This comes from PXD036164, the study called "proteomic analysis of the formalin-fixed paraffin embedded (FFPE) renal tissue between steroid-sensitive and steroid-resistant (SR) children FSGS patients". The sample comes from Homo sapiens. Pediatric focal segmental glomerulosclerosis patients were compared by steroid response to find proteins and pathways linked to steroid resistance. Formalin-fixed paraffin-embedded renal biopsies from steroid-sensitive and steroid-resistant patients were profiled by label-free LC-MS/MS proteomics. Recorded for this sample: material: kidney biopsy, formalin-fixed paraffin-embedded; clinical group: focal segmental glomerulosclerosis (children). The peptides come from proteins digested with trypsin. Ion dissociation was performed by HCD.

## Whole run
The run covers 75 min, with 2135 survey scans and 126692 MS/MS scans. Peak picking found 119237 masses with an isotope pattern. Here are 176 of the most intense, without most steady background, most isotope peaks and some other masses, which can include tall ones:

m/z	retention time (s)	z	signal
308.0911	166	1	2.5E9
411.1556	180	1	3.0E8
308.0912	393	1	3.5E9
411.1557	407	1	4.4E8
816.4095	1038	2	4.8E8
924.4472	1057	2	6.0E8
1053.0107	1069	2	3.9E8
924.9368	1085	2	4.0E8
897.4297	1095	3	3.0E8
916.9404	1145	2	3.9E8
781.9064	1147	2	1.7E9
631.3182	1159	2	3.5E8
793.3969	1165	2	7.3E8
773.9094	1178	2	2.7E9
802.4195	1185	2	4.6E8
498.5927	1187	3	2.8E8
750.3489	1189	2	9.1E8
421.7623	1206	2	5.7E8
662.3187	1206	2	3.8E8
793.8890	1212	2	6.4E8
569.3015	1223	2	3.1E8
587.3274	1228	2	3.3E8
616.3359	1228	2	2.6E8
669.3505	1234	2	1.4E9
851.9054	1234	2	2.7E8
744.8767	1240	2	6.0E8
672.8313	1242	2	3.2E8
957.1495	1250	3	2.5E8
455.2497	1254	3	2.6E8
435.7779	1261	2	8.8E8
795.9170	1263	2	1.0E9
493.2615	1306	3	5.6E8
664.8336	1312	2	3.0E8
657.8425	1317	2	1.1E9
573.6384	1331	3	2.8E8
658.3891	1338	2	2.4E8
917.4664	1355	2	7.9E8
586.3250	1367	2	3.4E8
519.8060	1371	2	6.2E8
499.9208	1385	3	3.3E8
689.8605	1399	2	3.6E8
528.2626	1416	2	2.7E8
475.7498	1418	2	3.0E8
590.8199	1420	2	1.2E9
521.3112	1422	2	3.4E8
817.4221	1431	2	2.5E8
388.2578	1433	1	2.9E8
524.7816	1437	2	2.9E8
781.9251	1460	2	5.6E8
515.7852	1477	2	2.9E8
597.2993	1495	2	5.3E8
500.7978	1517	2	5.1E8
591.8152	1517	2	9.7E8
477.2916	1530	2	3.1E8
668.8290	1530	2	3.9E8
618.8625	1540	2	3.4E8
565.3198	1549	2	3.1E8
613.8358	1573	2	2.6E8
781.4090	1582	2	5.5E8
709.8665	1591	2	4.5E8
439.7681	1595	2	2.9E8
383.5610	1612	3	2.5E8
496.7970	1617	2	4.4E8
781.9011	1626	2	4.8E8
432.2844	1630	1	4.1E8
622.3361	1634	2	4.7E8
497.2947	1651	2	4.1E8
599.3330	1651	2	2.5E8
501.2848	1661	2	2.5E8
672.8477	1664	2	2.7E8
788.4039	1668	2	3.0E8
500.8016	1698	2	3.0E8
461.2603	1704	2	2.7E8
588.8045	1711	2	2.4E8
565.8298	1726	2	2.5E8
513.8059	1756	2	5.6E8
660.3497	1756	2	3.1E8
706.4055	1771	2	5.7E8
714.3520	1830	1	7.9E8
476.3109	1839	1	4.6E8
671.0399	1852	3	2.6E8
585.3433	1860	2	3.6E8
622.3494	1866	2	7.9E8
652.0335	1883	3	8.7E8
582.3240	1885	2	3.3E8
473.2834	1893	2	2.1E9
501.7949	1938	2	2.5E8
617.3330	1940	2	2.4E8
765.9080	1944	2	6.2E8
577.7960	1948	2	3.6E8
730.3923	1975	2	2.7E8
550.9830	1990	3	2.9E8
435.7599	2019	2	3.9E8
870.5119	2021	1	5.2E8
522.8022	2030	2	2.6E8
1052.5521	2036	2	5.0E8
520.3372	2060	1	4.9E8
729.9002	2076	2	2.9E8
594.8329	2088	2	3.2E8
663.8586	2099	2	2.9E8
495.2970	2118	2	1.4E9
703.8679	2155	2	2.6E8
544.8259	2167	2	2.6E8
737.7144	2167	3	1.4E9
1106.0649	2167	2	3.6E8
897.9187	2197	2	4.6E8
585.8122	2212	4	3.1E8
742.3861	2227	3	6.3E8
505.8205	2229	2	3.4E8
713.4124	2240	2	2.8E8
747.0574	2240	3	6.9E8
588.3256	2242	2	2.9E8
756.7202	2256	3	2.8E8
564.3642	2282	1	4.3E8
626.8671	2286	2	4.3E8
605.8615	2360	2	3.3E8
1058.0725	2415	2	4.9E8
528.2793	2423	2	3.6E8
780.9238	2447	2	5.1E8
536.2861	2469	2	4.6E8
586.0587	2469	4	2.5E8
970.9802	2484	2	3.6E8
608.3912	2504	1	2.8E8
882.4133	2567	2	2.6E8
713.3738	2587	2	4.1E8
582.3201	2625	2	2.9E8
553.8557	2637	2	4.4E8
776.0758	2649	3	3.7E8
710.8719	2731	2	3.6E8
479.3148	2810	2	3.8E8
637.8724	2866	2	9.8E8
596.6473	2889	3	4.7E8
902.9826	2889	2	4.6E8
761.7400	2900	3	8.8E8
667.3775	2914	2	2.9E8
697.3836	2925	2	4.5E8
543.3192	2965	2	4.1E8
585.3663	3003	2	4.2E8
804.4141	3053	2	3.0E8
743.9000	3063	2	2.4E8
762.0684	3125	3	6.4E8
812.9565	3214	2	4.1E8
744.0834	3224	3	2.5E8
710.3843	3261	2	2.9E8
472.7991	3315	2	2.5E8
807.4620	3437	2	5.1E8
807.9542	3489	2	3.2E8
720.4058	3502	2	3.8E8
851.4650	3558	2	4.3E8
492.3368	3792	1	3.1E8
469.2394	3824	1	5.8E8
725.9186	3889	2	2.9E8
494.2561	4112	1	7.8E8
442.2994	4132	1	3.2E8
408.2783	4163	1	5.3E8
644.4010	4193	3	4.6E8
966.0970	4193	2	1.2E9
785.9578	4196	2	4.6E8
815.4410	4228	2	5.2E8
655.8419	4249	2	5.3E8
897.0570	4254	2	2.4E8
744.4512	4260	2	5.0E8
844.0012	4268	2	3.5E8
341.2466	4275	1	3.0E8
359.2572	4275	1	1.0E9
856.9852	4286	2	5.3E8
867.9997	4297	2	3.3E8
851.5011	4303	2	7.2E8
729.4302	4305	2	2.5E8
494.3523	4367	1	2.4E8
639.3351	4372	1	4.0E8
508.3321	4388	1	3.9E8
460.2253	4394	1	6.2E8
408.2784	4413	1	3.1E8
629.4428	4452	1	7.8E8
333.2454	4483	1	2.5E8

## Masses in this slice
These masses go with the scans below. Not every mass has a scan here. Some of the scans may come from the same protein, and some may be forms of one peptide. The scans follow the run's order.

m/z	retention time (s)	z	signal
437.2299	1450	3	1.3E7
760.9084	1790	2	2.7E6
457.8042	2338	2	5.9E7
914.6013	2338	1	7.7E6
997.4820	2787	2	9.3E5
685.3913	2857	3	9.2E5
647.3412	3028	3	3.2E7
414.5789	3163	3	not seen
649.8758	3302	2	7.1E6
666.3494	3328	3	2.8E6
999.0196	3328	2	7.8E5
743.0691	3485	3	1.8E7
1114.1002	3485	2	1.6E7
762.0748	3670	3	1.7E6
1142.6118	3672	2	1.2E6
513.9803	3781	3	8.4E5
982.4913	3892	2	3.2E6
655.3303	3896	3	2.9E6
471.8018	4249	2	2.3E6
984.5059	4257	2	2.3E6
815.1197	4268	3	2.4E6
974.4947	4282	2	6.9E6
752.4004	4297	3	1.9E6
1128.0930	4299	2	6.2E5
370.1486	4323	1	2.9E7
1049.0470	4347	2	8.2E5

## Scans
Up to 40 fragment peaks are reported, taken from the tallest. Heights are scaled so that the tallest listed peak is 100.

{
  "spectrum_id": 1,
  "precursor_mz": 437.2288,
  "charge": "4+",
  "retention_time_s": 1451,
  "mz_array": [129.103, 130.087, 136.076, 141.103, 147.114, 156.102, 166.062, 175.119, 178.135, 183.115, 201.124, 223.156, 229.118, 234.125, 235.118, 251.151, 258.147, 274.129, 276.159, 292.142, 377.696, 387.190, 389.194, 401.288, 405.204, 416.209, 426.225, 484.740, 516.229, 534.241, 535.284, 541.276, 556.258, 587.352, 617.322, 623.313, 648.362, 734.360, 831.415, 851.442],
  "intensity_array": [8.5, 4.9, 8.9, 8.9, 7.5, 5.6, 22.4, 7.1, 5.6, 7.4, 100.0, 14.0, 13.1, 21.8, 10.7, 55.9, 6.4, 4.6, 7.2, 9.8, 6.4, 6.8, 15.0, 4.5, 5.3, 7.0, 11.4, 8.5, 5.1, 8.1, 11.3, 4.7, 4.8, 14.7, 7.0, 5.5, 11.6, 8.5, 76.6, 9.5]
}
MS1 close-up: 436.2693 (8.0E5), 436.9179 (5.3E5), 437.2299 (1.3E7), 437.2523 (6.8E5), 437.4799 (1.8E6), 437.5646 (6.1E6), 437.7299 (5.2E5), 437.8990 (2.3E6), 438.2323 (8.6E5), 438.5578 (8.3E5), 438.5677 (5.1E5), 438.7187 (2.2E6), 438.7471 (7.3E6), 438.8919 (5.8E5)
Top candidate: HPGPPFYVPHAEIER [confident]
What each peak is: 136.076 is imm Y, 175.119 is y1, 235.118 is b2, 274.129 is b3-18, 292.142 is b3, 377.696 is y6^2, 389.194 is b4, 426.225 is y7^2, 617.322 is y5, 851.442 is y7

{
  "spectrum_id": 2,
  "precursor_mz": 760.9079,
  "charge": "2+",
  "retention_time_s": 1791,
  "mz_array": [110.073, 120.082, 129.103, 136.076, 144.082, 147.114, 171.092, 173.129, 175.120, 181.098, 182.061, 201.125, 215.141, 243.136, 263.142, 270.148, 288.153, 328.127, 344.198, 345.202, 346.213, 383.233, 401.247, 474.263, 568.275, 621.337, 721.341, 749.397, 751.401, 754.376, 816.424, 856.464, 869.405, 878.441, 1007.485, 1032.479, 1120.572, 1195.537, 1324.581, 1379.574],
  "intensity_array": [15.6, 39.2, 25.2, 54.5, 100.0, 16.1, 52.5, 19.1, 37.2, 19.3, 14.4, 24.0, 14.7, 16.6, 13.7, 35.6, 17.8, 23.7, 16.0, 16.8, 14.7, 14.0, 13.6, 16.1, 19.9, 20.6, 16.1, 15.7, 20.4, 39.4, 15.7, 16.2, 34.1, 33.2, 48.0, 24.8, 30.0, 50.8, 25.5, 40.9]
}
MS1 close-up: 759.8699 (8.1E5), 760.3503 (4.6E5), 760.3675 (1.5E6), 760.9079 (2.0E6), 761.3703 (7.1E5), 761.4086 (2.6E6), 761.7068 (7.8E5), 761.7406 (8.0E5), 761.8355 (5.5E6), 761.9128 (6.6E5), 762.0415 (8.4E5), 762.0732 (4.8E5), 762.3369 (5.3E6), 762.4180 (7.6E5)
Top candidate: unidentified

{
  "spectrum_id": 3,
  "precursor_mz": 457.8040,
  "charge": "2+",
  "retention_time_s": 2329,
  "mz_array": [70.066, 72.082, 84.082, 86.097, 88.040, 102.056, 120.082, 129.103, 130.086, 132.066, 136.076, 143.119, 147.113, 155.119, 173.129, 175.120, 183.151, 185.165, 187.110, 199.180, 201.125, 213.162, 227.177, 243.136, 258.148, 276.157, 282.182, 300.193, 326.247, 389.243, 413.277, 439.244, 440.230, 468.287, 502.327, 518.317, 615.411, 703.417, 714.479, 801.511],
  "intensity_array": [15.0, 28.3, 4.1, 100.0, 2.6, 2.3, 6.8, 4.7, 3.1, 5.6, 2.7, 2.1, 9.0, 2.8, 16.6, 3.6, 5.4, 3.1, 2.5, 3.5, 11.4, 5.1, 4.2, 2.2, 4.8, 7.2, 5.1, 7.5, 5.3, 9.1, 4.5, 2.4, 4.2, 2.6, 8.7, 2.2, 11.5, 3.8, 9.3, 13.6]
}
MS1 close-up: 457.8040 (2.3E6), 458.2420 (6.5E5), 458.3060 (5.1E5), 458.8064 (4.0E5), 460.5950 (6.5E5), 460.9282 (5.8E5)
Top candidate: LSVLLLEK [confident]
What each peak is: 72.082 is imm V, 84.082 is imm K-17, 86.097 is imm L/I, 102.056 is imm E, 129.103 is y1-18, 130.086 is y1-17, 147.113 is y1, 173.129 is a2, 185.165 is internal VL-28, 187.110 is internal SV, 199.180 is internal LL-28, 201.125 is b2, 213.162 is internal VL, 227.177 is internal LL, 243.136 is internal LE, 258.148 is y2-18, 276.157 is y2, 282.182 is b3-18, 300.193 is b3, 326.247 is internal VLL, 389.243 is y3, 413.277 is b4, 502.327 is y4, 615.411 is y5, 714.479 is y6, 801.511 is y7

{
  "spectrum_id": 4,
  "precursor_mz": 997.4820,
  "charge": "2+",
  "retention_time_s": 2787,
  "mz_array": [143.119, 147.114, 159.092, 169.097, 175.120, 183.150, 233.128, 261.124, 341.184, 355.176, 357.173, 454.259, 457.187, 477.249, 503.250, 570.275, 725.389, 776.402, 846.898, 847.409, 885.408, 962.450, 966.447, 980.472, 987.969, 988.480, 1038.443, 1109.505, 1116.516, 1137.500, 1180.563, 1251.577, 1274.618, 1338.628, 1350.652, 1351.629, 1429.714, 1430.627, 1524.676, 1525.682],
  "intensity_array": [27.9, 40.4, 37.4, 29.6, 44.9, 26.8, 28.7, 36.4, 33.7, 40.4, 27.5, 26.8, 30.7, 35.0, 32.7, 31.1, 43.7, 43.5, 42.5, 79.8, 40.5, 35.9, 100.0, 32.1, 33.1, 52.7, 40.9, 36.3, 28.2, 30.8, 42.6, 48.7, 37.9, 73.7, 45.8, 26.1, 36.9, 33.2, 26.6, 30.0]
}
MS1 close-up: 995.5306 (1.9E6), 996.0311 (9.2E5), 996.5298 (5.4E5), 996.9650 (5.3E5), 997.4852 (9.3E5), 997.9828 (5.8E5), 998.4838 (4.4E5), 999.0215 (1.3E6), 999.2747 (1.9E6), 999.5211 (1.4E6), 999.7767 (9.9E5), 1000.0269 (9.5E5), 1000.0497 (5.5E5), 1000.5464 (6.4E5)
Top candidate: TSLPAWSAAM[+15.9949]DAGLEAMQK [confident]
What each peak is: 147.114 is y1, 159.092 is imm W, 355.176 is internal PAW, 477.249 is y4, 776.402 is y7, 846.898 is y16^2, 962.450 is y9, 988.480 is prec-18^2, 1109.505 is y10, 1180.563 is y11, 1251.577 is y12, 1274.618 is y13-64, 1338.628 is y13, 1524.676 is y14, 1525.682 is y14 M+1

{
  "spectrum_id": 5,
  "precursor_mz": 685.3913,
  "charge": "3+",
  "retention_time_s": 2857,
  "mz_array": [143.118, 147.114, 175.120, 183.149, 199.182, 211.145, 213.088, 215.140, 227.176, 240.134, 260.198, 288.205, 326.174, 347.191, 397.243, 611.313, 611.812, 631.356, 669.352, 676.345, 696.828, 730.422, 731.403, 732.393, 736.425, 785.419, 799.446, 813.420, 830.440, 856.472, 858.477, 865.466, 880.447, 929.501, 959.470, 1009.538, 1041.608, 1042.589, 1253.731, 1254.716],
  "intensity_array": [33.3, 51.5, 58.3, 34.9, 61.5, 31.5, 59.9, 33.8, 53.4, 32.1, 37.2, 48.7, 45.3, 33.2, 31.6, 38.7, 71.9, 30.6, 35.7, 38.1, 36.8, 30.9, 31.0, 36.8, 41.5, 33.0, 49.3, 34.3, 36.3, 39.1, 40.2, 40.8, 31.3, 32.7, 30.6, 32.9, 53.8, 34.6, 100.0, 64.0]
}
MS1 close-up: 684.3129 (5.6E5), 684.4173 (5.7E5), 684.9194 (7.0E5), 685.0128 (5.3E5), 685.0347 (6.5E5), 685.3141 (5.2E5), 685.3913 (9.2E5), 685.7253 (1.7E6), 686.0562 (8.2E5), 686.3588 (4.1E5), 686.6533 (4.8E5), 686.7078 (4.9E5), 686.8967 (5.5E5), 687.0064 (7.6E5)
Top candidate: ETLLSEKPNLAQVELELK [probable]
What each peak is: 147.114 is y1, 213.088 is b2-18, 260.198 is y2, 326.174 is b3-18, 631.356 is y5, 730.422 is y6, 799.446 is y14^2, 858.477 is y7, 1253.731 is y11

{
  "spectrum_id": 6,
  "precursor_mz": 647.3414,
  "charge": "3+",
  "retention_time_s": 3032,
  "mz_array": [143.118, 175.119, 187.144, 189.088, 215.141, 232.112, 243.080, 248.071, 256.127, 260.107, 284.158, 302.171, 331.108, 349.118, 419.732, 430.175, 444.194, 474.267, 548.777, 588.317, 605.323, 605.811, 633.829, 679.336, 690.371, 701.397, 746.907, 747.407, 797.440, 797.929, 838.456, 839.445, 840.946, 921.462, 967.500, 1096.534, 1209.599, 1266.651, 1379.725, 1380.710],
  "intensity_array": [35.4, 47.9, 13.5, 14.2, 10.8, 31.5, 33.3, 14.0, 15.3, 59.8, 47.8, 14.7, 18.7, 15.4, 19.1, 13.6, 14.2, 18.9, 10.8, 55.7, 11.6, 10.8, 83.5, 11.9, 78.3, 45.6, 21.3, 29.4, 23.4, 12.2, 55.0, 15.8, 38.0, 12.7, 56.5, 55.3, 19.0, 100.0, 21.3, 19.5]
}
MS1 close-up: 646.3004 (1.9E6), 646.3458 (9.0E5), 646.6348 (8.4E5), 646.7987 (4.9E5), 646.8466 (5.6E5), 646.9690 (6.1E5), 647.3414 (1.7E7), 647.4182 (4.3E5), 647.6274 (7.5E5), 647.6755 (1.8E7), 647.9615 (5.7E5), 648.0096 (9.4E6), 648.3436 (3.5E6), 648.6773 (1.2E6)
Top candidate: VC[+57.0215]STLLGLEEHLNALDR [confident]
What each peak is: 175.119 is y1, 187.144 is internal TL-28, 189.088 is internal ST, 215.141 is internal TL, 232.112 is a2, 248.071 is internal C[+57.0215]S, 260.107 is b2, 302.171 is internal STL, 331.108 is internal C[+57.0215]ST-18, 349.118 is internal C[+57.0215]ST, 419.732 is y7^2, 430.175 is b4-18, 474.267 is y4, 548.777 is y9^2, 588.317 is y5, 605.323 is y10^2, 633.829 is y11^2, 690.371 is y12^2, 701.397 is y6, 746.907 is y13^2, 747.407 is y13^2 M+1, 797.440 is y14^2, 838.456 is y7, 840.946 is y15^2, 967.500 is y8, 1096.534 is y9, 1266.651 is y11, 1379.725 is y12

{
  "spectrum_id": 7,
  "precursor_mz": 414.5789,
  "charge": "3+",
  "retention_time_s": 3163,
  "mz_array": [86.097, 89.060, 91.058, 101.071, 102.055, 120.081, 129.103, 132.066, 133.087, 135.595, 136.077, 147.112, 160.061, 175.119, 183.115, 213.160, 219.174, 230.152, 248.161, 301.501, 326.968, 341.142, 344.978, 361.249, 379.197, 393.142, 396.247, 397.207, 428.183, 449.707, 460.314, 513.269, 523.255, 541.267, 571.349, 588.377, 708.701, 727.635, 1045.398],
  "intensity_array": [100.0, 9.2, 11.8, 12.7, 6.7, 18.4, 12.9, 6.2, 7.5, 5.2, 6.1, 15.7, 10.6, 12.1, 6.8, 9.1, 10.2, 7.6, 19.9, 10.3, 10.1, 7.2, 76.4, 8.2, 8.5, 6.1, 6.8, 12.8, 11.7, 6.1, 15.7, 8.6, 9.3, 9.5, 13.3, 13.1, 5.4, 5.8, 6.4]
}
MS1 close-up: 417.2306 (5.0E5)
Top candidate: SPGADLLQVLTK [confident]
What each peak is: 86.097 is imm L/I, 101.071 is imm Q, 129.103 is y1-18, 147.112 is y1, 213.160 is internal VL, 230.152 is y2-18, 248.161 is y2, 361.249 is y3, 428.183 is b5, 460.314 is y4, 513.269 is a6, 523.255 is b6-18, 541.267 is b6, 571.349 is y5-17, 588.377 is y5

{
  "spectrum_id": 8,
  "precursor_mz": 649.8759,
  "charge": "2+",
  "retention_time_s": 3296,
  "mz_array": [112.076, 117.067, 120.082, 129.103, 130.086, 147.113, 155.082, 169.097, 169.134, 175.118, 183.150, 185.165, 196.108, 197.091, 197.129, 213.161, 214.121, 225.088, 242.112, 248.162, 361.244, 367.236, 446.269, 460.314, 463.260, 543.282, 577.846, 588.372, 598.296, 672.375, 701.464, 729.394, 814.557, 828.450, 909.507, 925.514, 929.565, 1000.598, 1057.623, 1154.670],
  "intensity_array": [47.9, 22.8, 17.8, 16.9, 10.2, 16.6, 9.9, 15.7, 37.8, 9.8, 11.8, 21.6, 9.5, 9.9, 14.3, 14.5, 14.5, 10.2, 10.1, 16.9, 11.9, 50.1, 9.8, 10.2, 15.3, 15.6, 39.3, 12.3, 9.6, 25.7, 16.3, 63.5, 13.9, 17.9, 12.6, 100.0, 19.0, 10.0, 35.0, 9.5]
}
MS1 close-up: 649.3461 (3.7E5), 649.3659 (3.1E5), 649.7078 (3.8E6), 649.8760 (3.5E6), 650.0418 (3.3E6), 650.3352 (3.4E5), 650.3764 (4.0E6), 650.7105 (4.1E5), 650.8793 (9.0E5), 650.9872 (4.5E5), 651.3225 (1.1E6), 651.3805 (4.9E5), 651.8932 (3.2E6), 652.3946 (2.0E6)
Compared with scan 7, this peptide measures about 57.02 Da heavier. Shared peaks include that scan's y1, y2, y3, y4 and y5.
Top candidate: [+57.0215]-SPGADLLQVLTK [probable]
What each peak is: 117.067 is a1, 129.103 is y1-18, 130.086 is y1-17, 147.113 is y1, 214.121 is a2, 242.112 is b2, 248.162 is y2, 361.244 is y3, 460.314 is y4, 577.846 is y11^2, 588.372 is y5, 701.464 is y6, 929.565 is y8, 1000.598 is y9, 1057.623 is y10, 1154.670 is y11

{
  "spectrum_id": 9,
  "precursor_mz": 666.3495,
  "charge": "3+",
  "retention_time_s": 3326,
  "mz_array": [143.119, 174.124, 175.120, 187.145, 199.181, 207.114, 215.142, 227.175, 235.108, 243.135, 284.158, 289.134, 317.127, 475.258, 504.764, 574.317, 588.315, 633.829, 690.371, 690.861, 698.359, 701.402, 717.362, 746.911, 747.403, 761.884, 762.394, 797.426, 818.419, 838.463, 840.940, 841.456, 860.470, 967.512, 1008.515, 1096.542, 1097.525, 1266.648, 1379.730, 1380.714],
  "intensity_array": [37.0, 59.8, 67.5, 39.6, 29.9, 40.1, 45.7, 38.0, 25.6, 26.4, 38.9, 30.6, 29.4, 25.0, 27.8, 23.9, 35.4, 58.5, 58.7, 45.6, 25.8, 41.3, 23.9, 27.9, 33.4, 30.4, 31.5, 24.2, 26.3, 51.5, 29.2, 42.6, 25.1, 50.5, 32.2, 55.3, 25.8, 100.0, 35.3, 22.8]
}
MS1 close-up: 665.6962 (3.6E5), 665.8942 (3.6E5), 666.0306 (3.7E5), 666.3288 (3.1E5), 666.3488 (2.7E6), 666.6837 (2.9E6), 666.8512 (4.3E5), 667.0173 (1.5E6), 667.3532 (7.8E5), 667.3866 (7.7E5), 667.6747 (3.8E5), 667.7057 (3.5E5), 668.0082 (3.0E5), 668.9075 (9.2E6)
Top candidate: no reliable match

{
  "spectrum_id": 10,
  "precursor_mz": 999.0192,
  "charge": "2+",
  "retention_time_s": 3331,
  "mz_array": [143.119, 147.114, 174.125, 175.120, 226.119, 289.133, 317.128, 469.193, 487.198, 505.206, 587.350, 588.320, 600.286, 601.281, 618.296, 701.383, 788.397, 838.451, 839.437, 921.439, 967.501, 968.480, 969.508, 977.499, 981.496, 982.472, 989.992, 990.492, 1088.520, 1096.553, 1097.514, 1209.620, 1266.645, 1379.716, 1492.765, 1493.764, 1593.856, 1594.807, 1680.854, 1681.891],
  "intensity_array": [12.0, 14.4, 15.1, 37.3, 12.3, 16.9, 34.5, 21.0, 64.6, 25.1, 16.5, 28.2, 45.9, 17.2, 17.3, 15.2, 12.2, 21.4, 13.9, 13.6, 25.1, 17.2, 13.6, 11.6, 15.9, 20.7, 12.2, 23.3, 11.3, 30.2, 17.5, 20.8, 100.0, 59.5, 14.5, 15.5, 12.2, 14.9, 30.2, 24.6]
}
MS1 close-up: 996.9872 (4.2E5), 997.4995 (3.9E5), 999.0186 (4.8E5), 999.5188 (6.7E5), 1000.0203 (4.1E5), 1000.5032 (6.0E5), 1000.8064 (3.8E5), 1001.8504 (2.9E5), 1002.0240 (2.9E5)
Against scan 6, this peptide measures about 57.02 Da heavier. The peaks in common include that scan's y1, y5, y6, y7, y8, y9, y11 and y12. Moved by the same mass: that scan's b2 to 317.128.
Top candidate: [+57.0215]-VC[+57.0215]STLLGLEEHLNALDR [probable]
What each peak is: 175.120 is y1, 289.133 is a2, 317.128 is b2, 487.198 is b4-18, 505.206 is b4, 588.320 is y5, 600.286 is b5-18, 618.296 is b5, 701.383 is y6, 788.397 is b7, 838.451 is y7, 967.501 is y8, 989.992 is prec-18^2, 990.492 is prec-17^2, 1096.553 is y9, 1209.620 is y10, 1266.645 is y11, 1379.716 is y12, 1593.856 is y14, 1594.807 is b14

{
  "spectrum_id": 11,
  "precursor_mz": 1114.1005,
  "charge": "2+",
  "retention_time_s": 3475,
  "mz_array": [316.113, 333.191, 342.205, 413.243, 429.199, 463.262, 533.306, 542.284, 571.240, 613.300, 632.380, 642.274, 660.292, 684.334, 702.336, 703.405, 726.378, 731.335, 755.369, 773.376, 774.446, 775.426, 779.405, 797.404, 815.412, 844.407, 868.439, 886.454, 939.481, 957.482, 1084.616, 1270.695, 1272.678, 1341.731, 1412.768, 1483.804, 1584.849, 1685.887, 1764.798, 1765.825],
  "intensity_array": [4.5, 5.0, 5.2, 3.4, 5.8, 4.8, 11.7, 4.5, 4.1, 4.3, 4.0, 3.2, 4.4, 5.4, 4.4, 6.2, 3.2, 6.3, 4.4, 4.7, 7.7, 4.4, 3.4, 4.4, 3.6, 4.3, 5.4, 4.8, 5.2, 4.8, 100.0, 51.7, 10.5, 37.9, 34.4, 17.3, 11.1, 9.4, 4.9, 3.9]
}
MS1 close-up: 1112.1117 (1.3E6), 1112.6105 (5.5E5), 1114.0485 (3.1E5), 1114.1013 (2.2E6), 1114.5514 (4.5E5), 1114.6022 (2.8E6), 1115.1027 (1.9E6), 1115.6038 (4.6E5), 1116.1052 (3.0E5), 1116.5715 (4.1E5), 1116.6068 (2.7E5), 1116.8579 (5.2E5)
Top candidate: LIDAETTAAAWPNVAAVSITGR [confident]
What each peak is: 316.113 is internal DAE, 333.191 is y3, 342.205 is b3, 413.243 is b4, 429.199 is internal IDAE, 533.306 is y5, 542.284 is b5, 632.380 is y6, 703.405 is y7, 726.378 is b7-18, 774.446 is y8, 797.404 is b8-18, 815.412 is b8, 868.439 is b9-18, 886.454 is b9, 939.481 is b10-18, 957.482 is b10, 1084.616 is y11, 1270.695 is y12, 1341.731 is y13, 1412.768 is y14, 1483.804 is y15, 1584.849 is y16, 1685.887 is y17

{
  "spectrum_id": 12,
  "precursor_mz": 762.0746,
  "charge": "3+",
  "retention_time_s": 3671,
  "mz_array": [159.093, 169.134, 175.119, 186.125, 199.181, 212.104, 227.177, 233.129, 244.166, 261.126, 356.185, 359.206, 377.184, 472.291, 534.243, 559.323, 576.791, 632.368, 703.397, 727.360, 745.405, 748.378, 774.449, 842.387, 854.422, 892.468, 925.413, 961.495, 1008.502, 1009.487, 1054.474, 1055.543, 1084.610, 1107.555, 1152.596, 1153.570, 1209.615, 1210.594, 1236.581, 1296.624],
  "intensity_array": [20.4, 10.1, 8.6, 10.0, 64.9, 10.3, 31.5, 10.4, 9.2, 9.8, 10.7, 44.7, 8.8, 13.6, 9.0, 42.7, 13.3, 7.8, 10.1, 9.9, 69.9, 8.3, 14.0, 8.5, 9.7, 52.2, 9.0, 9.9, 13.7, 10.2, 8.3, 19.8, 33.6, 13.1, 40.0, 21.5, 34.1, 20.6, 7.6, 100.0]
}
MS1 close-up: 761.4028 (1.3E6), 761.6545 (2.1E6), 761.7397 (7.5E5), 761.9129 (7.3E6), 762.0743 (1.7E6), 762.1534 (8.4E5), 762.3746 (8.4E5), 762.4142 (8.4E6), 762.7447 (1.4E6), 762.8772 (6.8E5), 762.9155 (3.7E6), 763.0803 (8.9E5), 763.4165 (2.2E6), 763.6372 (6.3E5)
Top candidate: unidentified

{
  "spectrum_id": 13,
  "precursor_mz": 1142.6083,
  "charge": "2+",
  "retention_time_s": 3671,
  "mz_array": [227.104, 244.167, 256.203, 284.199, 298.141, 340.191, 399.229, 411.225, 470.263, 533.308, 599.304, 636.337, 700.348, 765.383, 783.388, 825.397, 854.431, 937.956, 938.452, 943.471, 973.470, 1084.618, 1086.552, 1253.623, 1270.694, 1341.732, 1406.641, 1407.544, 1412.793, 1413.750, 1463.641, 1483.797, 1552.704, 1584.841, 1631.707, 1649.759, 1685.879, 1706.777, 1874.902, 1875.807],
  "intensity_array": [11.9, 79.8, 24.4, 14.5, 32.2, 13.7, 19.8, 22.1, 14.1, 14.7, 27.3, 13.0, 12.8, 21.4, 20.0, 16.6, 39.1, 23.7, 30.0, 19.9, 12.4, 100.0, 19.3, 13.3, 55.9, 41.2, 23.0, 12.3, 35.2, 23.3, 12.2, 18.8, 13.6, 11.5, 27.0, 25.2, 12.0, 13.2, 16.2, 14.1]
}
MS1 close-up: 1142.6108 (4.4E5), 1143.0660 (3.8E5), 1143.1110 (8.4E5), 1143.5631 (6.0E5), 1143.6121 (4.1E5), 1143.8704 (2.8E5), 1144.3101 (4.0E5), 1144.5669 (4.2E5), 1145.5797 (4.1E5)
Top candidate: [+57.0215]-LIDAETTAAAWPNVAAVSITGR [possible]
What each peak is: 256.203 is a2, 284.199 is b2, 399.229 is b3, 470.263 is b4, 533.308 is y5, 599.304 is b5, 700.348 is b6, 783.388 is b7-18, 854.431 is b8-18, 943.471 is b9, 1084.618 is y11, 1270.694 is y12, 1341.732 is y13, 1483.797 is y15, 1584.841 is y16, 1685.879 is y17

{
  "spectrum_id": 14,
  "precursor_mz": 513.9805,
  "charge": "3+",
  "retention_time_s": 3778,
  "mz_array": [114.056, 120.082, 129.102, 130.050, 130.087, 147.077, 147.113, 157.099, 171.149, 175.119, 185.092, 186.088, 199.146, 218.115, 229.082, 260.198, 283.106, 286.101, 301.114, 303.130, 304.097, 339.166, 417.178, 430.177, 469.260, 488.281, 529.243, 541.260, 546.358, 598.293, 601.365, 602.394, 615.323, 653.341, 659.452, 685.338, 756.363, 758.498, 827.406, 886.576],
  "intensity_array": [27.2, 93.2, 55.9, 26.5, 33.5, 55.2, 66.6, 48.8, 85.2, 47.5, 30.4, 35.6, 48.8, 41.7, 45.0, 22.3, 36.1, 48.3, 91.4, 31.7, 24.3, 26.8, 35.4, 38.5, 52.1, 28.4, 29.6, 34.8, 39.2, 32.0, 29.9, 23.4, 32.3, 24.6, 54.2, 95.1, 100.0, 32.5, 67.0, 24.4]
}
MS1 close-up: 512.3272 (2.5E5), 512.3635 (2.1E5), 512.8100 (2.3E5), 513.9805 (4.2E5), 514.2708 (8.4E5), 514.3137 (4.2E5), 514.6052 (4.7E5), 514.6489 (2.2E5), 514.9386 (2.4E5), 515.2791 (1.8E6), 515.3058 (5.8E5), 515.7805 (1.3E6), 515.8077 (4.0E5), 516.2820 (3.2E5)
Compared with scan 7, this peptide measures about 298.20 Da heavier. The peaks in common include that scan's b6 and y1. Moved by the same mass: that scan's y2 to 546.358 (y5 here), y3 to 659.452 (y6 here), y5 to 886.576 (y8 here).
Top candidate: SPGADLLQVLTKAVK [probable]
What each peak is: 129.102 is y1-18, 130.087 is y1-17, 147.113 is y1, 157.099 is a2, 185.092 is b2, 541.260 is b6, 546.358 is y5, 659.452 is y6, 886.576 is y8

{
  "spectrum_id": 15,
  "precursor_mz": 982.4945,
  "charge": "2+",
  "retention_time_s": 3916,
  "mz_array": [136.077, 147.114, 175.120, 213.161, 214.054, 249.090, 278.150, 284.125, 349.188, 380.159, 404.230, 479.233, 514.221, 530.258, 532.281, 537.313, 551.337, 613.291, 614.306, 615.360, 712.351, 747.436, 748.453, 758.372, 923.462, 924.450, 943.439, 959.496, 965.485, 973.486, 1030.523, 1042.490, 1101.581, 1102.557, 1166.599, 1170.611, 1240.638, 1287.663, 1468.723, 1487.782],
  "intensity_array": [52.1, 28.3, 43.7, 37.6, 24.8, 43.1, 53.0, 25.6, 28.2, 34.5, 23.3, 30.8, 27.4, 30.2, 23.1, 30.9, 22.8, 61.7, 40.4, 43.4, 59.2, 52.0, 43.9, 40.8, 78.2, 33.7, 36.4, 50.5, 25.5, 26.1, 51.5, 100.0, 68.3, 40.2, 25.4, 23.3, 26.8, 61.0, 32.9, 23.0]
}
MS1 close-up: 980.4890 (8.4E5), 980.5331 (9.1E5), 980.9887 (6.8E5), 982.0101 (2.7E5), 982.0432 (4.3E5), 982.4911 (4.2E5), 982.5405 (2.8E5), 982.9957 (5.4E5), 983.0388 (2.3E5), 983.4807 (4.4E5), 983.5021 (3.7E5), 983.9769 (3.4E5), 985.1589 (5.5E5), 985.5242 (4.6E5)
Top candidate: TM[+15.9949]LDSLWAAGQELQAWK [confident]
What each peak is: 147.114 is y1, 249.090 is b2, 404.230 is y3, 532.281 is y4, 923.462 is y16-17^2, 959.496 is y8, 973.486 is prec-18^2, 1030.523 is y9, 1101.581 is y10, 1287.663 is y11, 1487.782 is y13

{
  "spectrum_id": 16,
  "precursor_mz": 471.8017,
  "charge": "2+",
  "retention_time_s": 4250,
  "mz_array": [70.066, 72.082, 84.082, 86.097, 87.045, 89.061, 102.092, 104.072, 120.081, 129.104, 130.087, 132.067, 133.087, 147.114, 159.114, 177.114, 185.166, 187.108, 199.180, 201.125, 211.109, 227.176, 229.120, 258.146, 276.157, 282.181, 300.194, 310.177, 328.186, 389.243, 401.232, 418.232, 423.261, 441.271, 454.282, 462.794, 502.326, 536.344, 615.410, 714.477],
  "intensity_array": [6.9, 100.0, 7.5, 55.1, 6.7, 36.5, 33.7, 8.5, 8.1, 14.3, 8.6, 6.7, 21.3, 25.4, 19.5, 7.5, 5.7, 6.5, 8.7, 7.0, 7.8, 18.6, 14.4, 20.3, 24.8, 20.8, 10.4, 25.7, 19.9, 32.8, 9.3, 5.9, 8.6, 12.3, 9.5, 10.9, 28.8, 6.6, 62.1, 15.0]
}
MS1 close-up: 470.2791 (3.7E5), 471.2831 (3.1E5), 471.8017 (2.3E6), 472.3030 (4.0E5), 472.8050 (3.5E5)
Against scan 3, the neutral mass is about 28.00 Da heavier. The peaks in common include scan 3's y1, y2, y3, y4, y5 and y6. Shifted by that mass: that scan's b2 to 229.120, b3 to 328.186, b4 to 441.271.
Top candidate: [+27.9949]-LSVLLLEK [probable]
What each peak is: 72.082 is imm V, 84.082 is imm K-17, 86.097 is imm L/I, 129.104 is y1-18, 130.087 is y1-17, 147.114 is y1, 159.114 is internal SV-28, 187.108 is internal SV, 199.180 is internal LL-28, 201.125 is a2, 211.109 is b2-18, 227.176 is internal LL, 229.120 is b2, 258.146 is y2-18, 276.157 is y2, 300.194 is a3, 310.177 is b3-18, 328.186 is b3, 389.243 is y3, 423.261 is b4-18, 441.271 is b4, 462.794 is prec-18^2, 502.326 is y4, 536.344 is b5-18, 615.410 is y5, 714.477 is y6

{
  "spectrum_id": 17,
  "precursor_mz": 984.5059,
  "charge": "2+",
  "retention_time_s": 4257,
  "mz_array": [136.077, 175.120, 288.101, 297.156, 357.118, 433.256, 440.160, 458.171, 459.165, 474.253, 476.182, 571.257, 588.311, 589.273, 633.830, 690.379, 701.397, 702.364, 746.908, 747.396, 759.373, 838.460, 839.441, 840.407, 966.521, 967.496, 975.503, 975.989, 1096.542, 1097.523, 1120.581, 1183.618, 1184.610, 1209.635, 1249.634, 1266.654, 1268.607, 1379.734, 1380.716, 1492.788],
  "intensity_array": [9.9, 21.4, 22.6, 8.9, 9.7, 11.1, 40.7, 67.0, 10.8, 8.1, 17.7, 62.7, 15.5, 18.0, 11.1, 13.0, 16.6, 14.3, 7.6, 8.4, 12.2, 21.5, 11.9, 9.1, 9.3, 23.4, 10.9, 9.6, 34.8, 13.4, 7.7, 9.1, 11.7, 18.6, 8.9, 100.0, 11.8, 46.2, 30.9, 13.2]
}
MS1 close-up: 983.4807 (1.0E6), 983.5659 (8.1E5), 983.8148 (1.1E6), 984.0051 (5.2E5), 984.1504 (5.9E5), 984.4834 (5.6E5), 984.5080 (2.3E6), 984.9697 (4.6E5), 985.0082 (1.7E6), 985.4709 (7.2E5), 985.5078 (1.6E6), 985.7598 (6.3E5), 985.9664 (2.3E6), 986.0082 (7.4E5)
Compared with scan 6, the neutral mass is about 27.99 Da heavier. Shared peaks include scan 6's y7, y8, y9, y11, y11^2, y12, y12^2 and y13^2. Shifted by that mass: scan 6's b2 to 288.101.
Top candidate: [+27.9949]-VC[+57.0215]STLLGLEEHLNALDR [probable]
What each peak is: 175.120 is y1, 288.101 is b2, 357.118 is b3-18, 458.171 is b4-18, 476.182 is b4, 571.257 is b5-18, 588.311 is y5, 589.273 is b5, 633.830 is y11^2, 690.379 is y12^2, 701.397 is y6, 746.908 is y13^2, 759.373 is b7, 838.460 is y7, 967.496 is y8, 975.503 is prec-18^2, 975.989 is prec-17^2, 1096.542 is y9, 1209.635 is y10, 1249.634 is y11-17, 1266.654 is y11, 1379.734 is y12, 1492.788 is y13

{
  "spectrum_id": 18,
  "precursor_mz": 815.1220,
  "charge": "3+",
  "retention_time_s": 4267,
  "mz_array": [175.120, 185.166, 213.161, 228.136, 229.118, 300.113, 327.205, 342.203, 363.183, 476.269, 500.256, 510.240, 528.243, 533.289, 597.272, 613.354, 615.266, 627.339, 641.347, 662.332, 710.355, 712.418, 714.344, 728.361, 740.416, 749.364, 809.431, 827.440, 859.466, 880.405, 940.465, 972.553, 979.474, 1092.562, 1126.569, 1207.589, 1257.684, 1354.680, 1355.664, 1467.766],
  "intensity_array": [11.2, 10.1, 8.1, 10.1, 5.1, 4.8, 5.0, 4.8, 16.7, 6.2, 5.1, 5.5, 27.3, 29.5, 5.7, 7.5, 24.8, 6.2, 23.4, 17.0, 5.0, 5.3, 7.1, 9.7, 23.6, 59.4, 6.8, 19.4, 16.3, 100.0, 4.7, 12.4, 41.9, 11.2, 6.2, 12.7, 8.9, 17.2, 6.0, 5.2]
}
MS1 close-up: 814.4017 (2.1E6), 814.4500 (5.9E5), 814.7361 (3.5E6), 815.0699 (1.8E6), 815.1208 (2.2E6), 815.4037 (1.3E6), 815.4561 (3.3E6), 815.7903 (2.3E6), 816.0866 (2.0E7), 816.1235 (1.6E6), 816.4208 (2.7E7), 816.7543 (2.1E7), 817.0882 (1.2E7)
Top candidate: VQVLTAGSLM[+15.9949]GLGDIISQQLVER [probable]
What each peak is: 175.120 is y1, 228.136 is b2, 327.205 is b3, 859.466 is y7, 972.553 is y8, 1257.684 is y11
Probable second peptide in the scan: LVEEGIVSPSDLDLVMSEGLGMR/3 at m/z 816.09, with 213.161 is b2, 342.203 is b3, 363.183 is y3, 476.269 is y4, 533.289 is y5, 662.332 is y6, 749.364 is y7, 880.405 is y8, 979.474 is y9, 1092.562 is y10, 1126.569 is b11, 1207.589 is y11, 1354.680 is b13, 1467.766 is b14

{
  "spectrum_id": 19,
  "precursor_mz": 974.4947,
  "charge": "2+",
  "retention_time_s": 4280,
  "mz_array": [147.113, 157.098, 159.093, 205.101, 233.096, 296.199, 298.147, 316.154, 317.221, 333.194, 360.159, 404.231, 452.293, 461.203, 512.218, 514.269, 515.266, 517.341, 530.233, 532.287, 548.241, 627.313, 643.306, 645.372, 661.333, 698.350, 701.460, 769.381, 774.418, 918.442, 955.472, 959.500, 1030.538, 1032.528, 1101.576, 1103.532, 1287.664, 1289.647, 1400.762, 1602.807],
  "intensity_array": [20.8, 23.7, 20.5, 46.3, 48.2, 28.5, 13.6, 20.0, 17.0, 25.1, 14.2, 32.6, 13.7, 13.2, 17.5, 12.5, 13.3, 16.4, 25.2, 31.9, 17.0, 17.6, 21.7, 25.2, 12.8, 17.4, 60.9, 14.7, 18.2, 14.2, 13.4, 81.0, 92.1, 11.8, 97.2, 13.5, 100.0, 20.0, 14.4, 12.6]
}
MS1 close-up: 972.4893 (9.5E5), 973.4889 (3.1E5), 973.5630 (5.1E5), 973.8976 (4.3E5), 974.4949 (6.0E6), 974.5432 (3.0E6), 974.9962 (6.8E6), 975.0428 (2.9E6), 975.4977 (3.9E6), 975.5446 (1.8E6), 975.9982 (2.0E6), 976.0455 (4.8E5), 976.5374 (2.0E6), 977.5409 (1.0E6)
Compared with scan 15, this peptide measures about 16.00 Da lighter. Recurring here: that scan's y1, y3, y4, y8, y9, y10 and y11. Shifted by that mass: that scan's b2 to 233.096.
Top candidate: TMLDSLWAAGQELQAWK [confident]
What each peak is: 147.113 is y1, 159.093 is imm W, 205.101 is a2, 233.096 is b2, 316.154 is internal LDS, 333.194 is y2, 360.159 is internal MLD, 404.231 is y3, 461.203 is b4, 515.266 is y4-17, 530.233 is b5-18, 532.287 is y4, 548.241 is b5, 645.372 is y5, 661.333 is b6, 774.418 is y6, 918.442 is b8, 959.500 is y8, 1030.538 is y9, 1101.576 is y10, 1287.664 is y11, 1602.807 is y14

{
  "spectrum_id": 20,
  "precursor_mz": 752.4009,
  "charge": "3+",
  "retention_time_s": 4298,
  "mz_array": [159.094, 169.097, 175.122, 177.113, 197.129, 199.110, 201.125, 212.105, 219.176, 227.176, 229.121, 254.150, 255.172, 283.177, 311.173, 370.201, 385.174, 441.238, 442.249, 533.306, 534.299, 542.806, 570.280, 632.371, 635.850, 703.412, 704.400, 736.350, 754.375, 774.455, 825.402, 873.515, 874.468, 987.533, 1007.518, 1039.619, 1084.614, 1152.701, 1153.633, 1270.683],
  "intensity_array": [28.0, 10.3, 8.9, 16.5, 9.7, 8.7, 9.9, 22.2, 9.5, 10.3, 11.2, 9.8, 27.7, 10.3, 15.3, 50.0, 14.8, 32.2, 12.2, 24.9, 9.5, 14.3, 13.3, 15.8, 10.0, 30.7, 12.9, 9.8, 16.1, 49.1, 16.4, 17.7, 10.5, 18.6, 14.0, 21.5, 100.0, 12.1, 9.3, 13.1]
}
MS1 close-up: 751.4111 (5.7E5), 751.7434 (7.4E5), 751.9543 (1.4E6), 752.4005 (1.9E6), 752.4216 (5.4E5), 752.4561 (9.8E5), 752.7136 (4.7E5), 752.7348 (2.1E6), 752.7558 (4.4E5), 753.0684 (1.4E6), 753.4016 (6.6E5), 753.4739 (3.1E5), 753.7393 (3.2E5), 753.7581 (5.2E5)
Compared with scan 11, the neutral mass is about 27.99 Da heavier. The peaks in common include scan 11's y5, y6, y7, y8, y11 and y12. Moved by the same mass: that scan's b3 to 370.201, b4 to 441.238, b5 to 570.280.
Top candidate: [+27.9949]-LIDAETTAAAWPNVAAVSITGR [probable]
What each peak is: 159.094 is imm W, 175.122 is y1, 201.125 is internal SI, 212.105 is internal PN, 227.176 is a2, 229.121 is internal ID, 255.172 is b2, 311.173 is internal PNV, 370.201 is b3, 441.238 is b4, 533.306 is y5, 534.299 is y11-17^2, 542.806 is y11^2, 570.280 is b5, 632.371 is y6, 635.850 is y12^2, 703.412 is y7, 754.375 is b7-18, 774.455 is y8, 825.402 is b8-18, 873.515 is y9, 1084.614 is y11, 1270.683 is y12

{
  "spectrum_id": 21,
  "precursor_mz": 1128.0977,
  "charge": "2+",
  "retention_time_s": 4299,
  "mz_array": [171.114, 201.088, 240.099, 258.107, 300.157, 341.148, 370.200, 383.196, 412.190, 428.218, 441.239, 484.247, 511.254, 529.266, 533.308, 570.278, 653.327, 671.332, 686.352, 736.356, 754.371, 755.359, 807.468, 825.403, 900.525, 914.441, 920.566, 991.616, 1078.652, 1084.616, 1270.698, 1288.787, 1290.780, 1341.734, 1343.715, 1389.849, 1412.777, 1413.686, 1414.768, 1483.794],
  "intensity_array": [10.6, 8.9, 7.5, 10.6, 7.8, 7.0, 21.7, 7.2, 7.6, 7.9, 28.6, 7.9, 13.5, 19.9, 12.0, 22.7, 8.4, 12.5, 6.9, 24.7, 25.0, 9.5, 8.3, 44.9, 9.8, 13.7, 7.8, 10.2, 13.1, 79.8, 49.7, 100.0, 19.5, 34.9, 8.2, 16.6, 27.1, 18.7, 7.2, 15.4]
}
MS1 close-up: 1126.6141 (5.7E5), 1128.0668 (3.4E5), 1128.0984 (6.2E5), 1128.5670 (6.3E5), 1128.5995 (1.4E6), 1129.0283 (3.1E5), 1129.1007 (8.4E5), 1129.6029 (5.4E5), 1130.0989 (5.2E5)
Top candidate: [+27.9949]-LIDAETTAAAWPNVAAVSITGR [possible]
What each peak is: 171.114 is internal VA, 201.088 is internal AE, 300.157 is internal IDA, 370.200 is b3, 441.239 is b4, 533.308 is y5, 570.278 is b5, 653.327 is b6-18, 671.332 is b6, 754.371 is b7-18, 825.403 is b8-18, 914.441 is b9, 1084.616 is y11, 1270.698 is y12, 1341.734 is y13, 1412.777 is y14, 1483.794 is y15

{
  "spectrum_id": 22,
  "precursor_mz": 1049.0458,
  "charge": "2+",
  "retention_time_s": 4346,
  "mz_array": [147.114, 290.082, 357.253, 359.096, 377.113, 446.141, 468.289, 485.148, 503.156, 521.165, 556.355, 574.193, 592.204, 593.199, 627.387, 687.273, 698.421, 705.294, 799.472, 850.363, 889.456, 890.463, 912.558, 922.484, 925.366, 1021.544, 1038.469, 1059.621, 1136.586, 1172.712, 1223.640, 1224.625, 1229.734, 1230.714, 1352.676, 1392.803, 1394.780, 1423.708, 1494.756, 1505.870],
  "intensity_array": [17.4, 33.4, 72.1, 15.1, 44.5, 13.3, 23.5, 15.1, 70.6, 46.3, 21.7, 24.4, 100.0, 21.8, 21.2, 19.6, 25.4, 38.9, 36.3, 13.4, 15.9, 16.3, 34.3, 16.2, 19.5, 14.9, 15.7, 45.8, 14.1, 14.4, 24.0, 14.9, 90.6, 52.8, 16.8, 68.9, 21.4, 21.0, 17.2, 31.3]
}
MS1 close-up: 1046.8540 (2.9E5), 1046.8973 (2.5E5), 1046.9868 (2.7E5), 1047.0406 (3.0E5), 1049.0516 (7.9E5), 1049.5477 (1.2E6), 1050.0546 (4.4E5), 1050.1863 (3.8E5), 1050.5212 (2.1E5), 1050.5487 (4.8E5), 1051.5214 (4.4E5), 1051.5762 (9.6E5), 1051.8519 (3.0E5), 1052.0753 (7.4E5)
Top candidate: [+27.9949]-M[+15.9949]GGSSGALYGLFLTAAAQPLK [probable]
What each peak is: 147.114 is y1, 290.082 is b3, 357.253 is y3, 359.096 is b4-18, 377.113 is b4, 446.141 is b5-18, 468.289 is y4-17, 503.156 is b6-18, 521.165 is b6, 556.355 is y5, 574.193 is b7-18, 592.204 is b7, 627.387 is y6, 687.273 is b8-18, 698.421 is y7, 705.294 is b8, 799.472 is y8, 912.558 is y9, 925.366 is b10, 1038.469 is b11, 1059.621 is y10, 1172.712 is y11, 1229.734 is y12, 1392.803 is y13, 1505.870 is y14

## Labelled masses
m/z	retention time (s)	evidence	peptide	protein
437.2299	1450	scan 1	HPGPPFYVPHAEIER	TPMT
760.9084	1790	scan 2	no label	-
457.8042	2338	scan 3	LSVLLLEK	TKFC
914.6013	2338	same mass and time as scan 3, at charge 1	LSVLLLEK	TKFC
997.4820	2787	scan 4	TSLPAWSAAM[+15.9949]DAGLEAMQK	TKFC
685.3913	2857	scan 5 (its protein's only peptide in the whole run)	ETLLSEKPNLAQVELELK	SLC51B (rests on one peptide)
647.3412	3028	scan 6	VC[+57.0215]STLLGLEEHLNALDR	TKFC
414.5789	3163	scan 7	SPGADLLQVLTK	TKFC
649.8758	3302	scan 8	[+57.0215]-SPGADLLQVLTK	TKFC
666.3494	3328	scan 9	no label	-
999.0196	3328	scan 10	[+57.0215]-VC[+57.0215]STLLGLEEHLNALDR	TKFC
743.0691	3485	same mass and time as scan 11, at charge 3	LIDAETTAAAWPNVAAVSITGR	TKFC
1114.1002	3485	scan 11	LIDAETTAAAWPNVAAVSITGR	TKFC
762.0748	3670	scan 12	no label	-
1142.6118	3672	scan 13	[+57.0215]-LIDAETTAAAWPNVAAVSITGR (only a guess)	TKFC, if the peptide is right
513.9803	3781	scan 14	SPGADLLQVLTKAVK	TKFC
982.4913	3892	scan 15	TM[+15.9949]LDSLWAAGQELQAWK	TKFC
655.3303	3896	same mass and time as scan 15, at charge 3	TM[+15.9949]LDSLWAAGQELQAWK	TKFC
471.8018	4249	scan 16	[+27.9949]-LSVLLLEK	TKFC
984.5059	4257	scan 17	[+27.9949]-VC[+57.0215]STLLGLEEHLNALDR	TKFC
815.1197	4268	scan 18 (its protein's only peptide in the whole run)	VQVLTAGSLM[+15.9949]GLGDIISQQLVER	MPV17 (rests on one peptide)
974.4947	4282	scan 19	TMLDSLWAAGQELQAWK	TKFC
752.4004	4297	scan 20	[+27.9949]-LIDAETTAAAWPNVAAVSITGR	TKFC
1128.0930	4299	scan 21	[+27.9949]-LIDAETTAAAWPNVAAVSITGR (only a guess)	TKFC, if the peptide is right
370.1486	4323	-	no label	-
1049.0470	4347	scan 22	[+27.9949]-M[+15.9949]GGSSGALYGLFLTAAAQPLK	TKFC

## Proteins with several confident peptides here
- Scans 3, 4, 6, 7, 8, 10, 11, 14, 15, 16, 17, 19, 20 and 22: 8 peptides of Triokinase/FMN cyclase (TKFC, Q3LXA3). These scans cover residues 326-347, 381-397, 435-463, 466-484 and 494-525 of its 575 residues. Scans 13 and 21 may belong here too.